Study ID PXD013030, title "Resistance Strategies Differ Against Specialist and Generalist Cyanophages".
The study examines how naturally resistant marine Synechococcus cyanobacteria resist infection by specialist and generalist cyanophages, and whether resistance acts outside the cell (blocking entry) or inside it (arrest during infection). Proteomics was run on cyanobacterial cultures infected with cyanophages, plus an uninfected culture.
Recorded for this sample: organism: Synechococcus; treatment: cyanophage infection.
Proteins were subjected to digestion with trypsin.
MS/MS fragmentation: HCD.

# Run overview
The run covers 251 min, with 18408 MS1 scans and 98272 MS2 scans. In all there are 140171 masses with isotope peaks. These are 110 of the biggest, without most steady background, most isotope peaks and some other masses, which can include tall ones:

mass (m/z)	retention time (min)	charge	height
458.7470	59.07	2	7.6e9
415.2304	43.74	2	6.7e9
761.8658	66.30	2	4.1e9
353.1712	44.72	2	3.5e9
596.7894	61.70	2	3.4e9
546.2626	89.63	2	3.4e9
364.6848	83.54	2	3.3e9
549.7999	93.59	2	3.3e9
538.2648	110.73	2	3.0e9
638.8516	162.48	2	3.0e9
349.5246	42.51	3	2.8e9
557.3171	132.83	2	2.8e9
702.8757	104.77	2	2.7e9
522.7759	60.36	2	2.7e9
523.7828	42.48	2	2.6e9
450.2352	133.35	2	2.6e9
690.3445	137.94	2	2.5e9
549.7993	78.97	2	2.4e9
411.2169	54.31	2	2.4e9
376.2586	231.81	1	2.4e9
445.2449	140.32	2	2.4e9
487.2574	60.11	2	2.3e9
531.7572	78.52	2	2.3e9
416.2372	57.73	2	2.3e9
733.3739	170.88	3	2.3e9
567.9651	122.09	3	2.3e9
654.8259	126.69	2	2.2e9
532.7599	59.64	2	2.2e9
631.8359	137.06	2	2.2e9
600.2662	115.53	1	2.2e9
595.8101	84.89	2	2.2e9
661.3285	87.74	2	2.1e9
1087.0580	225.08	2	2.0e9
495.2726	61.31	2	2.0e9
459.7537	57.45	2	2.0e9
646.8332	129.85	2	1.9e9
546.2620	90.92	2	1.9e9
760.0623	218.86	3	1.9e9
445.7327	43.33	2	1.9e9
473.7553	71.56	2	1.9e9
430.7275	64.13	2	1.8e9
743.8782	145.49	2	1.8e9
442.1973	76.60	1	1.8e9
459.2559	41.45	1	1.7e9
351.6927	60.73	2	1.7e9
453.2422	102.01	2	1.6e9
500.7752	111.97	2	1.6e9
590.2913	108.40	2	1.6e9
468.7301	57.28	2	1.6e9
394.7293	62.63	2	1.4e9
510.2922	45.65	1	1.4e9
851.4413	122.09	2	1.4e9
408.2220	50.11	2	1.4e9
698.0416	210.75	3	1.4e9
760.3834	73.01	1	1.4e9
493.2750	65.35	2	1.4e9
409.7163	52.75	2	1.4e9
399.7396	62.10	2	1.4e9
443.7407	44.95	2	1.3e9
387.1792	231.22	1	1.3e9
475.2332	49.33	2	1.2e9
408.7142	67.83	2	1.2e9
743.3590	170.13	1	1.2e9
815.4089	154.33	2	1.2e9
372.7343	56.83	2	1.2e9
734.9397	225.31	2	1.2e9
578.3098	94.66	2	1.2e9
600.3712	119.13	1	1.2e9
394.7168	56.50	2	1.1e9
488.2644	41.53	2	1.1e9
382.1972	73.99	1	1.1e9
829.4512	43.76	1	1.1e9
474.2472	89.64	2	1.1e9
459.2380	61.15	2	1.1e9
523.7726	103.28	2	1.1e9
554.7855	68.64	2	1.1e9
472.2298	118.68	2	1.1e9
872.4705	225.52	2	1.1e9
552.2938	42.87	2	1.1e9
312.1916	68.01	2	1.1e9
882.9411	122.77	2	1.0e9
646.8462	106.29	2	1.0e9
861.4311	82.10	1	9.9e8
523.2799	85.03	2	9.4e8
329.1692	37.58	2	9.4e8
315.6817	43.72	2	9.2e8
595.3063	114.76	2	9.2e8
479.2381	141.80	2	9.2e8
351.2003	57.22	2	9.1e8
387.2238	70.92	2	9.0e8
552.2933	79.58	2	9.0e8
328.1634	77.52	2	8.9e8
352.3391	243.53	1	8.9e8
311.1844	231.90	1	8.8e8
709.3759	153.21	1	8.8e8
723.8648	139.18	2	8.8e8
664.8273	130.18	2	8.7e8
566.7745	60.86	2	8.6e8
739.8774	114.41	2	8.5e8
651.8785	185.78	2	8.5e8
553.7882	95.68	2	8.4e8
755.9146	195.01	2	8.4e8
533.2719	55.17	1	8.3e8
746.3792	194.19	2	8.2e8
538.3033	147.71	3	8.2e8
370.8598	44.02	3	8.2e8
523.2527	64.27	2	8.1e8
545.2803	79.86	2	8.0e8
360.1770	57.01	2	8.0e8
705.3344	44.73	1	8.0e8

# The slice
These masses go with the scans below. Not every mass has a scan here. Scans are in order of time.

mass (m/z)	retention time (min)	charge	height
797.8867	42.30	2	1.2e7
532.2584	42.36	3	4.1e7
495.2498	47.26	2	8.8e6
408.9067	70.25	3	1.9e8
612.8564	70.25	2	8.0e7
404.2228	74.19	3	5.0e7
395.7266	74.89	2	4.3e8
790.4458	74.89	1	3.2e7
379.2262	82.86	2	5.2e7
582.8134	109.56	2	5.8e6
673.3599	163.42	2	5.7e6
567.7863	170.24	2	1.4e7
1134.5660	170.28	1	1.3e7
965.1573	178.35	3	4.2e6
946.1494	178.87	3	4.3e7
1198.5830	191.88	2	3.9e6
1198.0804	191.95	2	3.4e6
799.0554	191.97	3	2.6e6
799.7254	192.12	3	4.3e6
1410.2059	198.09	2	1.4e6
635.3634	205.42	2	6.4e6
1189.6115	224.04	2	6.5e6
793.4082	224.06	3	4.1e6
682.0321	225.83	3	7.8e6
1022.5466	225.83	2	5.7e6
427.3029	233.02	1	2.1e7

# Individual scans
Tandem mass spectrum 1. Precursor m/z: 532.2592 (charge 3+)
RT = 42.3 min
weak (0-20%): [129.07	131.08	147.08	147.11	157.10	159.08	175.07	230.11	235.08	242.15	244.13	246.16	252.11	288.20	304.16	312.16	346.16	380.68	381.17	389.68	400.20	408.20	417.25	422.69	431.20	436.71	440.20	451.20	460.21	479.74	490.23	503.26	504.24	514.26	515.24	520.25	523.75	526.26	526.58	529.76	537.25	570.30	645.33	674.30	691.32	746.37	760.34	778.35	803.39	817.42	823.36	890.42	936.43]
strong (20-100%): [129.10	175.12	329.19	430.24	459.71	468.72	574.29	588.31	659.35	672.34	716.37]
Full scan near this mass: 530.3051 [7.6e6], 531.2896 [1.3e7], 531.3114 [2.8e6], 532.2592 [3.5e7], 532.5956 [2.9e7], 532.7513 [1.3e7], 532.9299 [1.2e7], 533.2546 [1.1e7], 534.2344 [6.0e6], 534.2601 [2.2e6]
Candidate sequences:
#1 NHREPGSTGAGTTPGR	0.99
Explained peaks:
y1 175.12
y3 329.19
y4 430.24
y6 588.31
y7 659.35
y8 716.37
y9 817.42
y12++ 529.76
y14++ 672.34
b2 252.11
b4 537.25
b6 691.32
b6++ 346.16
b7 778.35
b7++ 389.68
b8++ 440.20
b9 936.43
b9++ 468.72
b10++ 504.24
y3-NH3 312.16
y5-NH3 514.26
y6-H2O 570.30
y9-H2O++ 400.20
b2-NH3 235.08
b6-NH3 674.30
b7-H2O 760.34
b7-H2O++ 380.68
b7-NH3++ 381.17
b8-H2O++ 431.20
b9-H2O++ 459.71
b9-NH3++ 460.21
p-NH3+++ 526.58
GA internal 129.07
TG-CO internal 131.08
TG internal 159.08
TGA internal 230.11

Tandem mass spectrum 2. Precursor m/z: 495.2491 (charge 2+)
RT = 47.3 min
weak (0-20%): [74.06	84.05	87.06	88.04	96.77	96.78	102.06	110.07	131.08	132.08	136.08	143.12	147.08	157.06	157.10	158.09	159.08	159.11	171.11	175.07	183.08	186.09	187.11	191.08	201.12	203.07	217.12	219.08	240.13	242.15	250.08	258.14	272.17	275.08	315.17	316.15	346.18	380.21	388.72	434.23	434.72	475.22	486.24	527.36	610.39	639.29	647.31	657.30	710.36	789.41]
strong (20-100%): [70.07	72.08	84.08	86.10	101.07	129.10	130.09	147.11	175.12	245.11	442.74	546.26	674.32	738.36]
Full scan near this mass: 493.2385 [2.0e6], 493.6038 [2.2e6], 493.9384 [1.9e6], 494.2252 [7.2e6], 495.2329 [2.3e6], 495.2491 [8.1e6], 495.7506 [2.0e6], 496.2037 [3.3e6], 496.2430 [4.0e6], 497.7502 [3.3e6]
Candidate sequences:
#1 SN(deam)LQAEGNR	0.45
#2 SNLQAEGNR picked at isotope +1	0.40
A deamidated peptide is hard to tell from a heavier isotope of the unmodified one.
Explained peaks, taking the likeliest candidate:
y1 175.12
y3 346.18
y4 475.22
y5 546.26
y6 674.32
b2 203.07
b3 316.15
y1-NH3 158.09
y6-NH3 657.30
a2 175.07
E-H2O immonium 84.05
L/I immonium 86.10
N immonium 87.06
Q immonium 101.07
E immonium 102.06

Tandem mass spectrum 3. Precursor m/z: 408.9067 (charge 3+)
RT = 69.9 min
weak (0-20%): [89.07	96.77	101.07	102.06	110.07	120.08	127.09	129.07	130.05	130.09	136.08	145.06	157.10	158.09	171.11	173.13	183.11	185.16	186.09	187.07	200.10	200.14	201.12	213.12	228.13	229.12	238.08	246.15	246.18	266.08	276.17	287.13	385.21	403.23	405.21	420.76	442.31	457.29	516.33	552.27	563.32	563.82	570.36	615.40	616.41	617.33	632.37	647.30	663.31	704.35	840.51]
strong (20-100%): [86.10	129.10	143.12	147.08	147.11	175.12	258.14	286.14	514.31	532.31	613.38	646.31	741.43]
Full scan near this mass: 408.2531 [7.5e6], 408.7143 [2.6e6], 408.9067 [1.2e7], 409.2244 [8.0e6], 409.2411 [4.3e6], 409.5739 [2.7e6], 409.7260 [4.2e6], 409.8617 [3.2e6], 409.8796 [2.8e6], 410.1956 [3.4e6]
Candidate sequences:
#1 VGEVVQVGPGKR	0.99
Explained peaks:
y1 175.12
y4 457.29
y5 514.31
y6 613.38
y7 741.43
y8 840.51
y8++ 420.76
y11++ 563.32
b2 157.10
b3 286.14
b4 385.21
y1-NH3 158.09
a2 129.10
a3 258.14
p-NH3+++ 403.23
Q immonium 101.07
E immonium 102.06
y11++ iso1 563.82

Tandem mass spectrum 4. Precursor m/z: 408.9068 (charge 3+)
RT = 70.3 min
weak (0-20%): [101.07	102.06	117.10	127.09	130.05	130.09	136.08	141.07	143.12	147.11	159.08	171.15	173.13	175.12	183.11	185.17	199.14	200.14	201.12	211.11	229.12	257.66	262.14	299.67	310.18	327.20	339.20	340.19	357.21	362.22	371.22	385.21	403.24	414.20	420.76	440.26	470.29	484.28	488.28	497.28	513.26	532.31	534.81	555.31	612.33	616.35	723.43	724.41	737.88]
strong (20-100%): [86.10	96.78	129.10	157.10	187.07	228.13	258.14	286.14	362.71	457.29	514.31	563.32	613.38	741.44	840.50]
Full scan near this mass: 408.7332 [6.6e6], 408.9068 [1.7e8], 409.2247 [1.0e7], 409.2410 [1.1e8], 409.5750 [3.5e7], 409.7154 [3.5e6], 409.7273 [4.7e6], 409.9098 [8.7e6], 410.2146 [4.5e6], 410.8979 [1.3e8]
The same precursor as scan 3 and at about the same time. Shared peaks include that scan's y1, y4, y5, y6, y7, y8, y8++ and y11++.
Candidate sequences:
#1 VGEVVQVGPGKR	0.99
Explained peaks:
y1 175.12
y4 457.29
y5 514.31
y5++ 257.66
y6 613.38
y7 741.44
y7++ 371.22
y8 840.50
y8++ 420.76
y9++ 470.29
y10++ 534.81
y11++ 563.32
b2 157.10
b3 286.14
b4 385.21
b5 484.28
b6 612.33
y4-NH3 440.26
y5-NH3 497.28
y7-NH3 724.41
y7-NH3++ 362.71
a2 129.10
a3 258.14
a4 357.21
GE-CO internal 159.08
VV-CO internal 171.15
GE internal 187.07
VV internal 199.14
VQ-CO internal 200.14
EV-CO internal 201.12
EV-H2O internal 211.11
VQ internal 228.13
EV internal 229.12
VVQ internal 327.20
Q immonium 101.07
E immonium 102.06

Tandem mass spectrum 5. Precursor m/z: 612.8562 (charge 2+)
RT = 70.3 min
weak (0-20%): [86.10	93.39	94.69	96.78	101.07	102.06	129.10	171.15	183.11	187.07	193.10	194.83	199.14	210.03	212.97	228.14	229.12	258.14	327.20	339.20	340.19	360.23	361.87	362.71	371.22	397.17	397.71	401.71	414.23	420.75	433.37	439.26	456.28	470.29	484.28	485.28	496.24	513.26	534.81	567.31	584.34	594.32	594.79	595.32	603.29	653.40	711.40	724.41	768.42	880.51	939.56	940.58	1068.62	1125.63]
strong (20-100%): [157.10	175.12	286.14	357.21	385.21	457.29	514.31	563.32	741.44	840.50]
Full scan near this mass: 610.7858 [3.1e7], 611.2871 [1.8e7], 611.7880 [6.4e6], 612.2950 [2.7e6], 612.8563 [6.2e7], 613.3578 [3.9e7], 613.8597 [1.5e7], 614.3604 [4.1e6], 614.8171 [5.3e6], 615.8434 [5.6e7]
The same neutral mass as scan 3, in a different charge state and at about the same time. Recurring here: that scan's b4, y1, y4, y5, y7, y8, y8++ and y11++.
Candidate sequences:
#1 VGEVVQVGPGKR	0.99
Explained peaks:
y1 175.12
y3 360.23
y4 457.29
y5 514.31
y7 741.44
y7++ 371.22
y8 840.50
y8++ 420.75
y9 939.56
y9++ 470.29
y10 1068.62
y10++ 534.81
y11 1125.63
y11++ 563.32
b2 157.10
b3 286.14
b4 385.21
b5 484.28
b7 711.40
b8 768.42
y7-NH3 724.41
y7-NH3++ 362.71
a2 129.10
a3 258.14
a4 357.21
a5 456.28
VV-CO internal 171.15
GE internal 187.07
VV internal 199.14
VQ internal 228.14
EV internal 229.12
VVQ internal 327.20
Q immonium 101.07
E immonium 102.06

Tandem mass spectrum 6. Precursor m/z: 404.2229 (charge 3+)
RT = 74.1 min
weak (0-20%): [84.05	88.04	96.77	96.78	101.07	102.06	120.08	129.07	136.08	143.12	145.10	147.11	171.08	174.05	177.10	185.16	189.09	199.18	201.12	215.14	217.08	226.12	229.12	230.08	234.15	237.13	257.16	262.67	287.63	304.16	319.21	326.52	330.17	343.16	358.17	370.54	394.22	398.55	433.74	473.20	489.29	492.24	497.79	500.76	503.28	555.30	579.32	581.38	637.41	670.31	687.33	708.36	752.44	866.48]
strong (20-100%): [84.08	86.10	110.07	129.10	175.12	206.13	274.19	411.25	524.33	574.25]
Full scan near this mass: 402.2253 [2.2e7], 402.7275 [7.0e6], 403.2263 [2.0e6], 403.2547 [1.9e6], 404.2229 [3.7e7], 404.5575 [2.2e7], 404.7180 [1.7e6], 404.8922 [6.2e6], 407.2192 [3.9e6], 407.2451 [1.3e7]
Candidate sequences:
#1 TDKNDLLHVR	0.99
Explained peaks:
y1 175.12
y2 274.19
y3 411.25
y3++ 206.13
y4 524.33
y4++ 262.67
y5 637.41
y5++ 319.21
y6 752.44
y7 866.48
y7++ 433.74
y8++ 497.79
y9++ 555.30
b2 217.08
b5 574.25
b5++ 287.63
b6 687.33
y2-NH3 257.16
y3-NH3 394.22
a2 189.09
DL-CO internal 201.12
DL internal 229.12
ND internal 230.08
HV internal 237.13
NDL internal 343.16
DKN internal 358.17
DKND internal 473.20
K-NH3 immonium 84.08
L/I immonium 86.10
D immonium 88.04
H immonium 110.07

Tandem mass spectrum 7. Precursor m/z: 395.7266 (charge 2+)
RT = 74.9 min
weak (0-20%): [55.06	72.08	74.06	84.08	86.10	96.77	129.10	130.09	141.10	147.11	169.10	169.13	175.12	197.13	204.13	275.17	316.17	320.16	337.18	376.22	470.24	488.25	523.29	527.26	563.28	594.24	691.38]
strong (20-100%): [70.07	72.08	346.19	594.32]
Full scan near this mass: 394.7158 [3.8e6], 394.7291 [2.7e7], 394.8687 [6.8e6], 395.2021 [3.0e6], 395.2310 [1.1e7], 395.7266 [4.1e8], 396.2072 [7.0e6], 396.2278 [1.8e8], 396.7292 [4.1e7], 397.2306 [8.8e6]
Candidate sequences:
#1 VPAFTAGK	0.99
Explained peaks:
y1 147.11
y2 204.13
y3 275.17
y4 376.22
y5 523.29
y6 594.32
y7 691.38
y7++ 346.19
b2 197.13
y1-H2O 129.10
y1-NH3 130.09
y7-H2O++ 337.18
a2 169.13
PA-CO internal 141.10
PA internal 169.10
PAF internal 316.17
AFT internal 320.16
PAFTA internal 488.25
P immonium 70.07
V immonium 72.08
T immonium 74.06
K-NH3 immonium 84.08

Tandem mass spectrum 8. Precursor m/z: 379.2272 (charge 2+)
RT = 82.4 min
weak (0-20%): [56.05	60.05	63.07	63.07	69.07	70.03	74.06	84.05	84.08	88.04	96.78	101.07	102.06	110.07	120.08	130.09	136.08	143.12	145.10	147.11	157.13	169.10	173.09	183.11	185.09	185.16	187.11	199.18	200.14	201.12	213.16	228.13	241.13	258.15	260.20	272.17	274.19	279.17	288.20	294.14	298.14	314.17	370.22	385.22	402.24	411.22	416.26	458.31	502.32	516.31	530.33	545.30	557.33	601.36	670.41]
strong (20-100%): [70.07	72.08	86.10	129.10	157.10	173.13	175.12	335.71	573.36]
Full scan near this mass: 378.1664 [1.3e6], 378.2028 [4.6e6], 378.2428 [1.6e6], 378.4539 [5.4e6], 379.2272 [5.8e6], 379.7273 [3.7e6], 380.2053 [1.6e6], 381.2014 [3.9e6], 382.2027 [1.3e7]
Candidate sequences:
#1 SPAELLK	0.98
Explained peaks:
y1 147.11
y2 260.20
y4 502.32
y5 573.36
y6 670.41
y6++ 335.71
b2 185.09
y1-H2O 129.10
y1-NH3 130.09
a1 60.05
a2 157.10
a3 228.13
PA internal 169.10
PAE internal 298.14
AEL internal 314.17
PAEL internal 411.22
P immonium 70.07
E-H2O immonium 84.05
K-NH3 immonium 84.08
L/I immonium 86.10
E immonium 102.06

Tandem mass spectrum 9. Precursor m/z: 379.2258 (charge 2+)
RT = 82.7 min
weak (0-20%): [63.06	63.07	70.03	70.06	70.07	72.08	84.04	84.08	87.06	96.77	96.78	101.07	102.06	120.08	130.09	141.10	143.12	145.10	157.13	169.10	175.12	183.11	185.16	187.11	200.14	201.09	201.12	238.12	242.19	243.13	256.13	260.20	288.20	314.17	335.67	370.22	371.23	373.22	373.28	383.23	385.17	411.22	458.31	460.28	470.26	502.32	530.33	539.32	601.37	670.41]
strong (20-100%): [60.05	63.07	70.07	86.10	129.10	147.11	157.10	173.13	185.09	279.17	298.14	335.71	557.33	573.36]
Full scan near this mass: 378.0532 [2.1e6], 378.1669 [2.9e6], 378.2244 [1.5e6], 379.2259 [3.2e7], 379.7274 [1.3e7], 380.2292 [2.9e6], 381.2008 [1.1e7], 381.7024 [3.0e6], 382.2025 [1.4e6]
The same precursor as scan 8 and at about the same time. Recurring here: scan 8's b2, y1, y2, y4, y5, y6 and y6++.
Candidate sequences:
#1 SPAELLK	0.99
Explained peaks:
y1 147.11
y2 260.20
y3 373.28
y4 502.32
y5 573.36
y6 670.41
y6++ 335.71
b2 185.09
b3 256.13
b4 385.17
y1-H2O 129.10
y1-NH3 130.09
y2-H2O 242.19
b3-H2O 238.12
a1 60.05
a2 157.10
p-H2O++ 370.22
PA-CO internal 141.10
PA internal 169.10
AE internal 201.09
EL internal 243.13
PAE internal 298.14
AEL internal 314.17
PAEL internal 411.22
P immonium 70.07
E-H2O immonium 84.04
K-NH3 immonium 84.08
L/I immonium 86.10
E immonium 102.06

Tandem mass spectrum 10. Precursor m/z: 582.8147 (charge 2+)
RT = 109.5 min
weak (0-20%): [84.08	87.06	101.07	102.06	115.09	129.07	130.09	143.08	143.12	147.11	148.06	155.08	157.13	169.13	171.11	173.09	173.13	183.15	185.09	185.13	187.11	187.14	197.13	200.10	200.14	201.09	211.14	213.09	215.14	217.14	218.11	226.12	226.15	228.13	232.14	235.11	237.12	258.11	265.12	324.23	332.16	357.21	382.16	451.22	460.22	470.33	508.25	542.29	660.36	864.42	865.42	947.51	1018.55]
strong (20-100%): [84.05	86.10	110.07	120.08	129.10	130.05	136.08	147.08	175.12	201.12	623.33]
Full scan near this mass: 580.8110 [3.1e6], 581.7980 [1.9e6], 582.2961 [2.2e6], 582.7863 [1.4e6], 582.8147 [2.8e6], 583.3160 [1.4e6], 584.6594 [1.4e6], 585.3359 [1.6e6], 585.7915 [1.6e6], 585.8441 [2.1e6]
Candidate sequences:
#1 IMIHQPLGGAQ	0.55
#2 something unlisted	0.45
Explained peaks:
y1 147.08
y2 218.11
y4 332.16
y6 542.29
b5 623.33
b9 947.51
b10 1018.55
y1-H2O 129.07
y1-NH3 130.05
y2-H2O 200.10
y2-NH3 201.09
y3-NH3 258.11
a2 217.14
LGG internal 228.13
Q-NH3 immonium 84.05
L/I immonium 86.10
Q immonium 101.07
H immonium 110.07

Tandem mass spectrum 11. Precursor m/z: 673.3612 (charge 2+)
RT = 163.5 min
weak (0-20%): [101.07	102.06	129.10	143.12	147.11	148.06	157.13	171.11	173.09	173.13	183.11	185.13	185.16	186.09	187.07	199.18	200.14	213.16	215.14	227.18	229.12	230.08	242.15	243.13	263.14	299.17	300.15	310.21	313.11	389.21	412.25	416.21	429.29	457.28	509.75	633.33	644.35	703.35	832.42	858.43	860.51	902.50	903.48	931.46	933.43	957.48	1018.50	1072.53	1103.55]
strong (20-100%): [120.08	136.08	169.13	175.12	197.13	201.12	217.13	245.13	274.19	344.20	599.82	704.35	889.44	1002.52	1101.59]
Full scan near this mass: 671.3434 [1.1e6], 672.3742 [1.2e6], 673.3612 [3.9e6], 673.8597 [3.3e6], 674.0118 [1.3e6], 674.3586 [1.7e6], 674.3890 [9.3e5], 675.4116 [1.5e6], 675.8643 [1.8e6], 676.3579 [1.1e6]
Candidate sequences:
#1 FPVIGQSLDDVR	0.99
Explained peaks:
y1 175.12
y2 274.19
y3 389.21
y6 704.35
y7 832.42
y8 889.44
y9 1002.52
y10 1101.59
y11++ 599.82
b2 245.13
b3 344.20
b4 457.28
b10 1072.53
a2 217.13
a4 429.29
IG-CO internal 143.12
PV-CO internal 169.13
IG internal 171.11
SL-CO internal 173.13
SL-H2O internal 183.11
VI-CO internal 185.16
GQ internal 186.09
PV internal 197.13
SL internal 201.12
VI internal 213.16
LD internal 229.12
IGQ internal 299.17
PVI internal 310.21
Q immonium 101.07
F immonium 120.08

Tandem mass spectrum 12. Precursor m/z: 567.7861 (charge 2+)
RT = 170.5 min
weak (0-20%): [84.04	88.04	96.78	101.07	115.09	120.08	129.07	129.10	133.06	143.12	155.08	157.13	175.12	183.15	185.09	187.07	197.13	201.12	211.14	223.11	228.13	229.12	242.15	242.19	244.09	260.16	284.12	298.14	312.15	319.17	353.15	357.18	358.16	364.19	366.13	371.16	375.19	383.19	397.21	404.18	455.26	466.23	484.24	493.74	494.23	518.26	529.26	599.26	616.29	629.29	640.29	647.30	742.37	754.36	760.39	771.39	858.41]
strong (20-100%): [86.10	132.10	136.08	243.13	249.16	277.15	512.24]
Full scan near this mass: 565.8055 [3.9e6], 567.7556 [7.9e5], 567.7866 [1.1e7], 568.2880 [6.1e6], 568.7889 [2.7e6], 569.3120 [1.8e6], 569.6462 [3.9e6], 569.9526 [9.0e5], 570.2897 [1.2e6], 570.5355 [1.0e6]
Candidate sequences:
#1 YLSPGELDQI	0.99
Explained peaks:
y1 132.10
y2 260.16
y3 375.19
y7 771.39
y8 858.41
b2 277.15
b3 364.19
b5 518.26
b6 647.30
b7 760.39
y2-H2O 242.15
y2-NH3 243.13
y3-H2O 357.18
y3-NH3 358.16
y7-NH3 754.36
b6-H2O 629.29
b7-H2O 742.37
a2 249.16
PG internal 155.08
SP internal 185.09
GE internal 187.07
LS internal 201.12
LD internal 229.12
DQ internal 244.09
PGE internal 284.12
SPGE internal 371.16
PGEL internal 397.21
PGELD internal 512.24
PGELDQ internal 640.29
E-H2O immonium 84.04
L/I immonium 86.10
D immonium 88.04
Q immonium 101.07
Y immonium 136.08

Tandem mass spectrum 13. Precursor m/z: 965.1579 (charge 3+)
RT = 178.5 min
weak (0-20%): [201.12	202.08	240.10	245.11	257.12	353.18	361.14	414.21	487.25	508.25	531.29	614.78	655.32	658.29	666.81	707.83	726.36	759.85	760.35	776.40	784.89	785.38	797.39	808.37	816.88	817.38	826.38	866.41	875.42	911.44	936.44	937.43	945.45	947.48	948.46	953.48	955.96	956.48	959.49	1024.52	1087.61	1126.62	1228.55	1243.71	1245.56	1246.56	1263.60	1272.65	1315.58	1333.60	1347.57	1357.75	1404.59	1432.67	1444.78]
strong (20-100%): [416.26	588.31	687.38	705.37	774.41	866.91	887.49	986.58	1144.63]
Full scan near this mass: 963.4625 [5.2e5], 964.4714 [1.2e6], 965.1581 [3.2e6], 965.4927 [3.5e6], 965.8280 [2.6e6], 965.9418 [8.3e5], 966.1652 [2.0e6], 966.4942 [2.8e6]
Candidate sequences:
#1 QQIEDYDK(cam)SVSVSNVGSVLTVGDGIAR	0.15
#2 QQIEDYD(cam)KSVSVSNVGSVLTVGDGIAR	0.10
#3 QQIED(cam)YDKSVSVSNVGSVLTVGDGIAR	0.10
#4 something unlisted	0.65
Too few site-determining ions to place the modification firmly.
Explained peaks, taking the likeliest candidate:
y4 416.26
y5 531.29
y6 588.31
y7 687.38
y11 1087.61
y12 1144.63
y13 1243.71
y14 1357.75
y15 1444.78
b2 257.12
b10 1263.60
b15++ 875.42
y12-H2O 1126.62
b2-NH3 240.10
b3-NH3 353.18
b10-NH3 1246.56
b11-NH3 1333.60
b11-H2O++ 666.81
b12-NH3 1432.67
b13-H2O++ 759.85
b13-NH3++ 760.35
b14-H2O++ 816.88
b14-NH3++ 817.38
b15-H2O++ 866.41
b15-NH3++ 866.91
p-NH3+++ 959.49
TV internal 201.12
SN internal 202.08
DK(cam)SV internal 487.25

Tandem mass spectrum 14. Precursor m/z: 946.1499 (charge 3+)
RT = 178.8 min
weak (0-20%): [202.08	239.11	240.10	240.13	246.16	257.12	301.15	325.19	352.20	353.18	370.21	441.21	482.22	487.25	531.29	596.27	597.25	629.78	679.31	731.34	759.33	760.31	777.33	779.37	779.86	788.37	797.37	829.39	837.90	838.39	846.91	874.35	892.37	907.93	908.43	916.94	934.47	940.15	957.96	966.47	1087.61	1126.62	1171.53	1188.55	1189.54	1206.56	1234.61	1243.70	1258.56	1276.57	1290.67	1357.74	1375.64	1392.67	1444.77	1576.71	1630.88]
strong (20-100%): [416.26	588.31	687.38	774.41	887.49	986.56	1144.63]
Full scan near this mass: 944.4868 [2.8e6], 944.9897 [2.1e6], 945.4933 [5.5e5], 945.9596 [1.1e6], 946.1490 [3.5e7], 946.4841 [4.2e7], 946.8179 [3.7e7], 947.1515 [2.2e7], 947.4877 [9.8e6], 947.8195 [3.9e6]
Candidate sequences:
#1 QQIEDYDKSVSVSNVGSVLTVGDGIAR	0.95
Explained peaks:
y2 246.16
y4 416.26
y5 531.29
y6 588.31
y7 687.38
y11 1087.61
y12 1144.63
y13 1243.70
y14 1357.74
y15 1444.77
y17 1630.88
y25++ 1290.67
b2 257.12
b3 370.21
b7 892.37
b10 1206.56
b12 1392.67
b14++ 797.37
b15++ 846.91
y12-H2O 1126.62
b2-H2O 239.11
b2-NH3 240.10
b3-H2O 352.20
b3-NH3 353.18
b4-NH3 482.22
b5-H2O 596.27
b5-NH3 597.25
b6-H2O 759.33
b6-NH3 760.31
b7-H2O 874.35
b10-H2O 1188.55
b10-NH3 1189.54
b11-NH3 1276.57
b12-NH3 1375.64
b13-H2O++ 731.34
b14-NH3 1576.71
b14-H2O++ 788.37
b15-H2O++ 837.90
b15-NH3++ 838.39
p-H2O+++ 940.15
SN internal 202.08
VSN internal 301.15

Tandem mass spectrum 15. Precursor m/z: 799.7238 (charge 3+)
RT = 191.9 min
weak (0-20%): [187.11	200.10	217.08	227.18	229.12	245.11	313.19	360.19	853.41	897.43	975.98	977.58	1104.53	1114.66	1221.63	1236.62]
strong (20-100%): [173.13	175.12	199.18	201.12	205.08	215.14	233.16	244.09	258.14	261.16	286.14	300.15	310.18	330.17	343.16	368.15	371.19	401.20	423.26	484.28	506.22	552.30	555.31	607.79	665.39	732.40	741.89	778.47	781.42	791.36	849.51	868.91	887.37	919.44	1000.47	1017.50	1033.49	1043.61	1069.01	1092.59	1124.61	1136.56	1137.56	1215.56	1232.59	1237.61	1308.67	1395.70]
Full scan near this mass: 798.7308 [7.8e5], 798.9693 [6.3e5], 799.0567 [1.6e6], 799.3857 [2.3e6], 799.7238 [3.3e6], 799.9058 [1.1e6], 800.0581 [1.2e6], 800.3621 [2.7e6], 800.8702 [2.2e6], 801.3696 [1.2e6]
Candidate sequences:
#1 SIDAANEEGISSEDQALLELYK picked at isotope +2	0.99
Explained peaks:
y2 310.18
y3 423.26
y4 552.30
y5 665.39
y6 778.47
y7 849.51
y8 977.58
y9 1092.59
y10 1221.63
y11 1308.67
y12 1395.70
b2 201.12
b9 887.37
b10 1000.47
a2 173.13
GIS internal 258.14
IDA internal 300.15
QAL internal 313.19
IDAA internal 371.19

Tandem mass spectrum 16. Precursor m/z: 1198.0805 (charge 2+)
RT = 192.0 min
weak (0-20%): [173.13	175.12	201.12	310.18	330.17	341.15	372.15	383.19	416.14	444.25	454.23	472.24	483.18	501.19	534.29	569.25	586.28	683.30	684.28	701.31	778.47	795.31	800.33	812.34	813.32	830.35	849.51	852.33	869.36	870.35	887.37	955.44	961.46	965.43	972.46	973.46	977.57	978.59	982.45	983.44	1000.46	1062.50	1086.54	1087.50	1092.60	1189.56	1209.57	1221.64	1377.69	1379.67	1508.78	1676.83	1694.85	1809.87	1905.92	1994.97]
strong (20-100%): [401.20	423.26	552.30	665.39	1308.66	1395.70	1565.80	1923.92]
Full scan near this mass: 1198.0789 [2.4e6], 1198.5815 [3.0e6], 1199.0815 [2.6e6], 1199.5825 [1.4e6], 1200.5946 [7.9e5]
Candidate sequences:
#1 SIDAANEEGISSEDQALLELYK	0.99
Explained peaks:
y2 310.18
y3 423.26
y4 552.30
y5 665.39
y6 778.47
y7 849.51
y8 977.57
y9 1092.60
y10 1221.64
y11 1308.66
y12 1395.70
y13 1508.78
y14 1565.80
y15 1694.85
b2 201.12
b7 701.31
b8 830.35
b9 887.37
b10 1000.46
b11 1087.50
y4-H2O 534.29
y12-H2O 1377.69
y15-H2O 1676.83
b7-H2O 683.30
b7-NH3 684.28
b8-H2O 812.34
b8-NH3 813.32
b9-H2O 869.36
b9-NH3 870.35
b10-H2O 982.45
b10-NH3 983.44
a2 173.13
a10 972.46
p-NH3++ 1189.56
DAAN internal 372.15

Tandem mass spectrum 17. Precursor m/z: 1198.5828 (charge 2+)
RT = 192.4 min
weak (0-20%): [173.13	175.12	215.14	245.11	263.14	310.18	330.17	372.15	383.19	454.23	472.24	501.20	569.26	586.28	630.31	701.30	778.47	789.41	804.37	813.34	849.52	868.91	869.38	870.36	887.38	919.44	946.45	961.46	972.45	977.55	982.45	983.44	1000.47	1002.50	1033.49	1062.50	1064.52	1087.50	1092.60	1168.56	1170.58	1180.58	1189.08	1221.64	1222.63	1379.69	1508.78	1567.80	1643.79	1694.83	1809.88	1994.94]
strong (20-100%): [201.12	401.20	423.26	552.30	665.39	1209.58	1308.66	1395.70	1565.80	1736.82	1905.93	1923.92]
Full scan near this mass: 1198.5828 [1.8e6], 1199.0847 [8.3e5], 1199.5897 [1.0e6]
Candidate sequences:
#1 SIDAANEEGISSEDQALLELYK picked at isotope +1	0.99
Explained peaks:
y2 310.18
y3 423.26
y4 552.30
y5 665.39
y6 778.47
y7 849.52
y8 977.55
y9 1092.60
y10 1221.64
y11 1308.66
y12 1395.70
y13 1508.78
y14 1565.80
y15 1694.83
b2 201.12
b7 701.30
b9 887.38
b10 1000.47
b11 1087.50
b8-NH3 813.34
b9-NH3 870.36
b10-H2O 982.45
b10-NH3 983.44
a2 173.13
p-H2O++ 1189.08
DAAN internal 372.15

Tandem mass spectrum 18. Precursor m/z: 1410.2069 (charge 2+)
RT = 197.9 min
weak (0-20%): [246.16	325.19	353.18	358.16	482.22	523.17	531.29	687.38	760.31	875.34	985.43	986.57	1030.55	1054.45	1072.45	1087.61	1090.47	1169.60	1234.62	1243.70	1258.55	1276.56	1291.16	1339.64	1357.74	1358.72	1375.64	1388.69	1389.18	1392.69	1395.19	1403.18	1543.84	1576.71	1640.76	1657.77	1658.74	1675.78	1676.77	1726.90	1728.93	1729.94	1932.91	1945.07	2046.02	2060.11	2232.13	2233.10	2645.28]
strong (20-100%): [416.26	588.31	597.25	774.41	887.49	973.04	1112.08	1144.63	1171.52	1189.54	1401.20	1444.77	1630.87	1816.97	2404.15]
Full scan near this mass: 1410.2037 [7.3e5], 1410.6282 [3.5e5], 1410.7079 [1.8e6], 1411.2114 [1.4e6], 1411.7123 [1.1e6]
Relative to scan 14, this peptide measures about 17.03 Da lighter. Shared peaks include that scan's y6, y7, y11, y12, y13, y14, y15 and y17. Shifted by that mass: scan 14's b3 to 353.18, b7 to 875.34, b10 to 1189.54, b12 to 1375.64.
Candidate sequences:
#1 (pyro)-QQIEDYDKSVSVSNVGSVLTVGDGIAR	0.85
#2 (pyro)-QQIEDYDKSVSVSNVGSLVTVGDGIAR	0.15
The order of two neighbouring residues is in doubt.
Explained peaks, taking the likeliest candidate:
y2 246.16
y4 416.26
y5 531.29
y6 588.31
y7 687.38
y11 1087.61
y12 1144.63
y13 1243.70
y14 1357.74
y15 1444.77
y16 1543.84
y17 1630.87
y18 1729.94
y19 1816.97
y20 1945.07
y20++ 973.04
y21 2060.11
y21++ 1030.55
y22++ 1112.08
y23++ 1169.60
b3 353.18
b4 482.22
b5 597.25
b6 760.31
b7 875.34
b9 1090.47
b10 1189.54
b11 1276.56
b12 1375.64
b14 1576.71
b15 1675.78
b23 2404.15
b26 2645.28
b8-H2O 985.43
b9-H2O 1072.45
b10-H2O 1171.52
b11-H2O 1258.55
b15-H2O 1657.77
b15-NH3 1658.74
a3 325.19
p-H2O++ 1401.20
IED internal 358.16
EDYD internal 523.17

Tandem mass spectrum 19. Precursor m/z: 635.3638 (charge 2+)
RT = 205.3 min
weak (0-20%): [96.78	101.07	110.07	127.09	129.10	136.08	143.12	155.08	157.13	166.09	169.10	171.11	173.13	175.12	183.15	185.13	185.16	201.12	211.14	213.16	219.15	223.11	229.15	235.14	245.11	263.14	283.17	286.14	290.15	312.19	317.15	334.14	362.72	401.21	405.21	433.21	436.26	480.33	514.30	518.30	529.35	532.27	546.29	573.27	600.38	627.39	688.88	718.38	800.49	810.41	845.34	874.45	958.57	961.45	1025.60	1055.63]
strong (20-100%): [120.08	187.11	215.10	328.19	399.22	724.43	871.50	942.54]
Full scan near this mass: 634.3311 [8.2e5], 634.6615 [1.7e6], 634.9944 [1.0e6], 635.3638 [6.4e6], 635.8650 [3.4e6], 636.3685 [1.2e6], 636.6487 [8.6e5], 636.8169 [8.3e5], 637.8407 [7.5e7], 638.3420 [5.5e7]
Candidate sequences:
#1 DVIAFPLLRPE	0.99
Explained peaks:
y2 245.11
y3 401.21
y4 514.30
y5 627.39
y6 724.43
y6++ 362.72
y7 871.50
y7++ 436.26
y8 942.54
y9 1055.63
b2 215.10
b3 328.19
b4 399.22
b5 546.29
a2 187.11
a5 518.30
IA-CO internal 157.13
PL-CO internal 183.15
IA internal 185.13
VI-CO internal 185.16
PL internal 211.14
VI internal 213.16
PLLR internal 480.33
F immonium 120.08

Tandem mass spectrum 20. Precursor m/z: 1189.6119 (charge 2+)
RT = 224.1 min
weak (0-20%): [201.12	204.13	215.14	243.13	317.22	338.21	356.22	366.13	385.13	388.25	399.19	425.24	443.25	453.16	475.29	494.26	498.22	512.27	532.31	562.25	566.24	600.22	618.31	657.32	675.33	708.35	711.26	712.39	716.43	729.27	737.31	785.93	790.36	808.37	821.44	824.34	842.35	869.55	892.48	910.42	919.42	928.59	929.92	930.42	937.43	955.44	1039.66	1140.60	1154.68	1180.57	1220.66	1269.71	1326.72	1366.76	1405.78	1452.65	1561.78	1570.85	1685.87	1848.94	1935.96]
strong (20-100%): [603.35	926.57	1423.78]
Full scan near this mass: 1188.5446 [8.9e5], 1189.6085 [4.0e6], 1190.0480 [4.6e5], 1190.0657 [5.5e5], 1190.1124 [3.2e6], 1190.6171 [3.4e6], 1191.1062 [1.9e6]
Candidate sequences:
#1 ELLSSYDFPGDDIPVVQVSGLK	0.95
Explained peaks:
y3 317.22
y9 926.57
y10 1039.66
y11 1154.68
y12 1269.71
y13 1326.72
y14 1423.78
y14++ 712.39
y15 1570.85
y15++ 785.93
y16 1685.87
y17 1848.94
y18 1935.96
b2 243.13
b3 356.22
b4 443.25
b7 808.37
b8 955.44
b13 1452.65
y14-H2O 1405.78
b3-H2O 338.21
b4-H2O 425.24
b5-H2O 512.27
b6-H2O 675.33
b7-H2O 790.36
b8-H2O 937.43
a2 215.14
LS internal 201.12
SYD internal 366.13
PGDD internal 385.13
SSYD internal 453.16
PGDDI internal 498.22

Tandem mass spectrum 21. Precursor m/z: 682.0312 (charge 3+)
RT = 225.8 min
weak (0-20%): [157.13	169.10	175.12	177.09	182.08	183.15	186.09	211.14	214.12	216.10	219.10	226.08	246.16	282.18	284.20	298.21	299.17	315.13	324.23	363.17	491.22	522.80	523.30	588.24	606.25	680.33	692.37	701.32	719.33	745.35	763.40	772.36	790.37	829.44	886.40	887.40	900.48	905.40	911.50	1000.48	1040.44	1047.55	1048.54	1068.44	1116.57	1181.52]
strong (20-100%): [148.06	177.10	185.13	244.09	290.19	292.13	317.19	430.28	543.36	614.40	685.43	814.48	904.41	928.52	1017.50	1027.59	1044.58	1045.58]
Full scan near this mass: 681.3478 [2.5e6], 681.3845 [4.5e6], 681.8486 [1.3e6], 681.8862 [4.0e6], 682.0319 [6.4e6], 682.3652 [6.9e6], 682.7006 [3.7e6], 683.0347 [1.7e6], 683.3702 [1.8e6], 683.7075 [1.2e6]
Candidate sequences:
#1 SGFAGADLANLVNEAALLAAR	0.99
Explained peaks:
y1 175.12
y2 246.16
y3 317.19
y4 430.28
y5 543.36
y6 614.40
y7 685.43
y8 814.48
y9 928.52
y10 1027.59
b3 292.13
b4 363.17
b6 491.22
b7 606.25
b8 719.33
b9 790.37
b10 904.41
b11 1017.50
b12 1116.57
y9-NH3 911.50
b7-H2O 588.24
b8-H2O 701.32
b9-H2O 772.36
b10-H2O 886.40
LA-CO internal 157.13
LA internal 185.13
AN internal 186.09
VN internal 214.12
NE-CO internal 216.10
NE-H2O internal 226.08
NE internal 244.09
ALL internal 298.21
LAN internal 299.17
NEA internal 315.13

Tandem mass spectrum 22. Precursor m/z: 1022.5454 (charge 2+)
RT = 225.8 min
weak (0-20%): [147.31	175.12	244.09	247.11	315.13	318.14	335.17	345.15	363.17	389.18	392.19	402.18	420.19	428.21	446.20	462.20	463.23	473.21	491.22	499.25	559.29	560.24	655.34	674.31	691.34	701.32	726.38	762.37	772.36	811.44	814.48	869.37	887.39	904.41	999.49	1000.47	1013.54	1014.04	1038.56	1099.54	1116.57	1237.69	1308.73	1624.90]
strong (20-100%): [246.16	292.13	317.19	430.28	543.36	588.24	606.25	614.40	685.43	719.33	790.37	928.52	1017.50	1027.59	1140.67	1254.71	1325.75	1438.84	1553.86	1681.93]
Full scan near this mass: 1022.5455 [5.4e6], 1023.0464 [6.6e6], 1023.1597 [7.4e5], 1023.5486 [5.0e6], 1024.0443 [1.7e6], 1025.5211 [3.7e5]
The same neutral mass as scan 21, at another charge and at about the same time. Recurring here: that scan's y3, y4, y5, y6, y7, y8, y9 and y10.
Candidate sequences:
#1 SGFAGADLANLVNEAALLAAR	0.99
Explained peaks:
y1 175.12
y2 246.16
y3 317.19
y4 430.28
y5 543.36
y6 614.40
y7 685.43
y8 814.48
y9 928.52
y10 1027.59
y11 1140.67
y12 1254.71
y13 1325.75
y14 1438.84
y15 1553.86
y16 1624.90
y17 1681.93
b3 292.13
b4 363.17
b5 420.19
b6 491.22
b7 606.25
b8 719.33
b9 790.37
b10 904.41
b11 1017.50
b12 1116.57
y12-NH3 1237.69
y13-NH3 1308.73
b4-H2O 345.15
b5-H2O 402.18
b6-H2O 473.21
b7-H2O 588.24
b8-H2O 701.32
b9-H2O 772.36
b10-NH3 887.39
b11-H2O 999.49
b11-NH3 1000.47
b12-NH3 1099.54
a4 335.17
a5 392.19
a6 463.23
a8 691.34
a9 762.37
p-H2O++ 1013.54
p-NH3++ 1014.04
NE internal 244.09
NEA internal 315.13

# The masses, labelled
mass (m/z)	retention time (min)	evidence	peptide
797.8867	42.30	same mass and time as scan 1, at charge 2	NHREPGSTGAGTTPGR
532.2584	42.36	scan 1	NHREPGSTGAGTTPGR
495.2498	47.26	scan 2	SN(deam)LQAEGNR (uncertain)
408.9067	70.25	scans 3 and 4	VGEVVQVGPGKR
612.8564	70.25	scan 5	VGEVVQVGPGKR
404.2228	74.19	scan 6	TDKNDLLHVR
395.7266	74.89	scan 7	VPAFTAGK
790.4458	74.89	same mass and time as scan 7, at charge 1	VPAFTAGK
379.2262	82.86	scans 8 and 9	SPAELLK
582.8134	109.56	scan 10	IMIHQPLGGAQ (uncertain)
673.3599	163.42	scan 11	FPVIGQSLDDVR
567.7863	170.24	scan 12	YLSPGELDQI
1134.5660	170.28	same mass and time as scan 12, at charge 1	YLSPGELDQI
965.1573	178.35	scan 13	QQIEDYDK(cam)SVSVSNVGSVLTVGDGIAR (only a guess)
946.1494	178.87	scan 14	QQIEDYDKSVSVSNVGSVLTVGDGIAR
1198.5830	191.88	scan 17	SIDAANEEGISSEDQALLELYK picked at isotope +1
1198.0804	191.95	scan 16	SIDAANEEGISSEDQALLELYK
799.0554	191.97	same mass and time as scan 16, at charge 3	SIDAANEEGISSEDQALLELYK
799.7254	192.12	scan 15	SIDAANEEGISSEDQALLELYK picked at isotope +2
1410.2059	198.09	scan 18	(pyro)-QQIEDYDKSVSVSNVGSVLTVGDGIAR
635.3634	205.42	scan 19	DVIAFPLLRPE
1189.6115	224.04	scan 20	ELLSSYDFPGDDIPVVQVSGLK
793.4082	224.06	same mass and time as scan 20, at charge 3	ELLSSYDFPGDDIPVVQVSGLK
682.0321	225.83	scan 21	SGFAGADLANLVNEAALLAAR
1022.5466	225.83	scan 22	SGFAGADLANLVNEAALLAAR
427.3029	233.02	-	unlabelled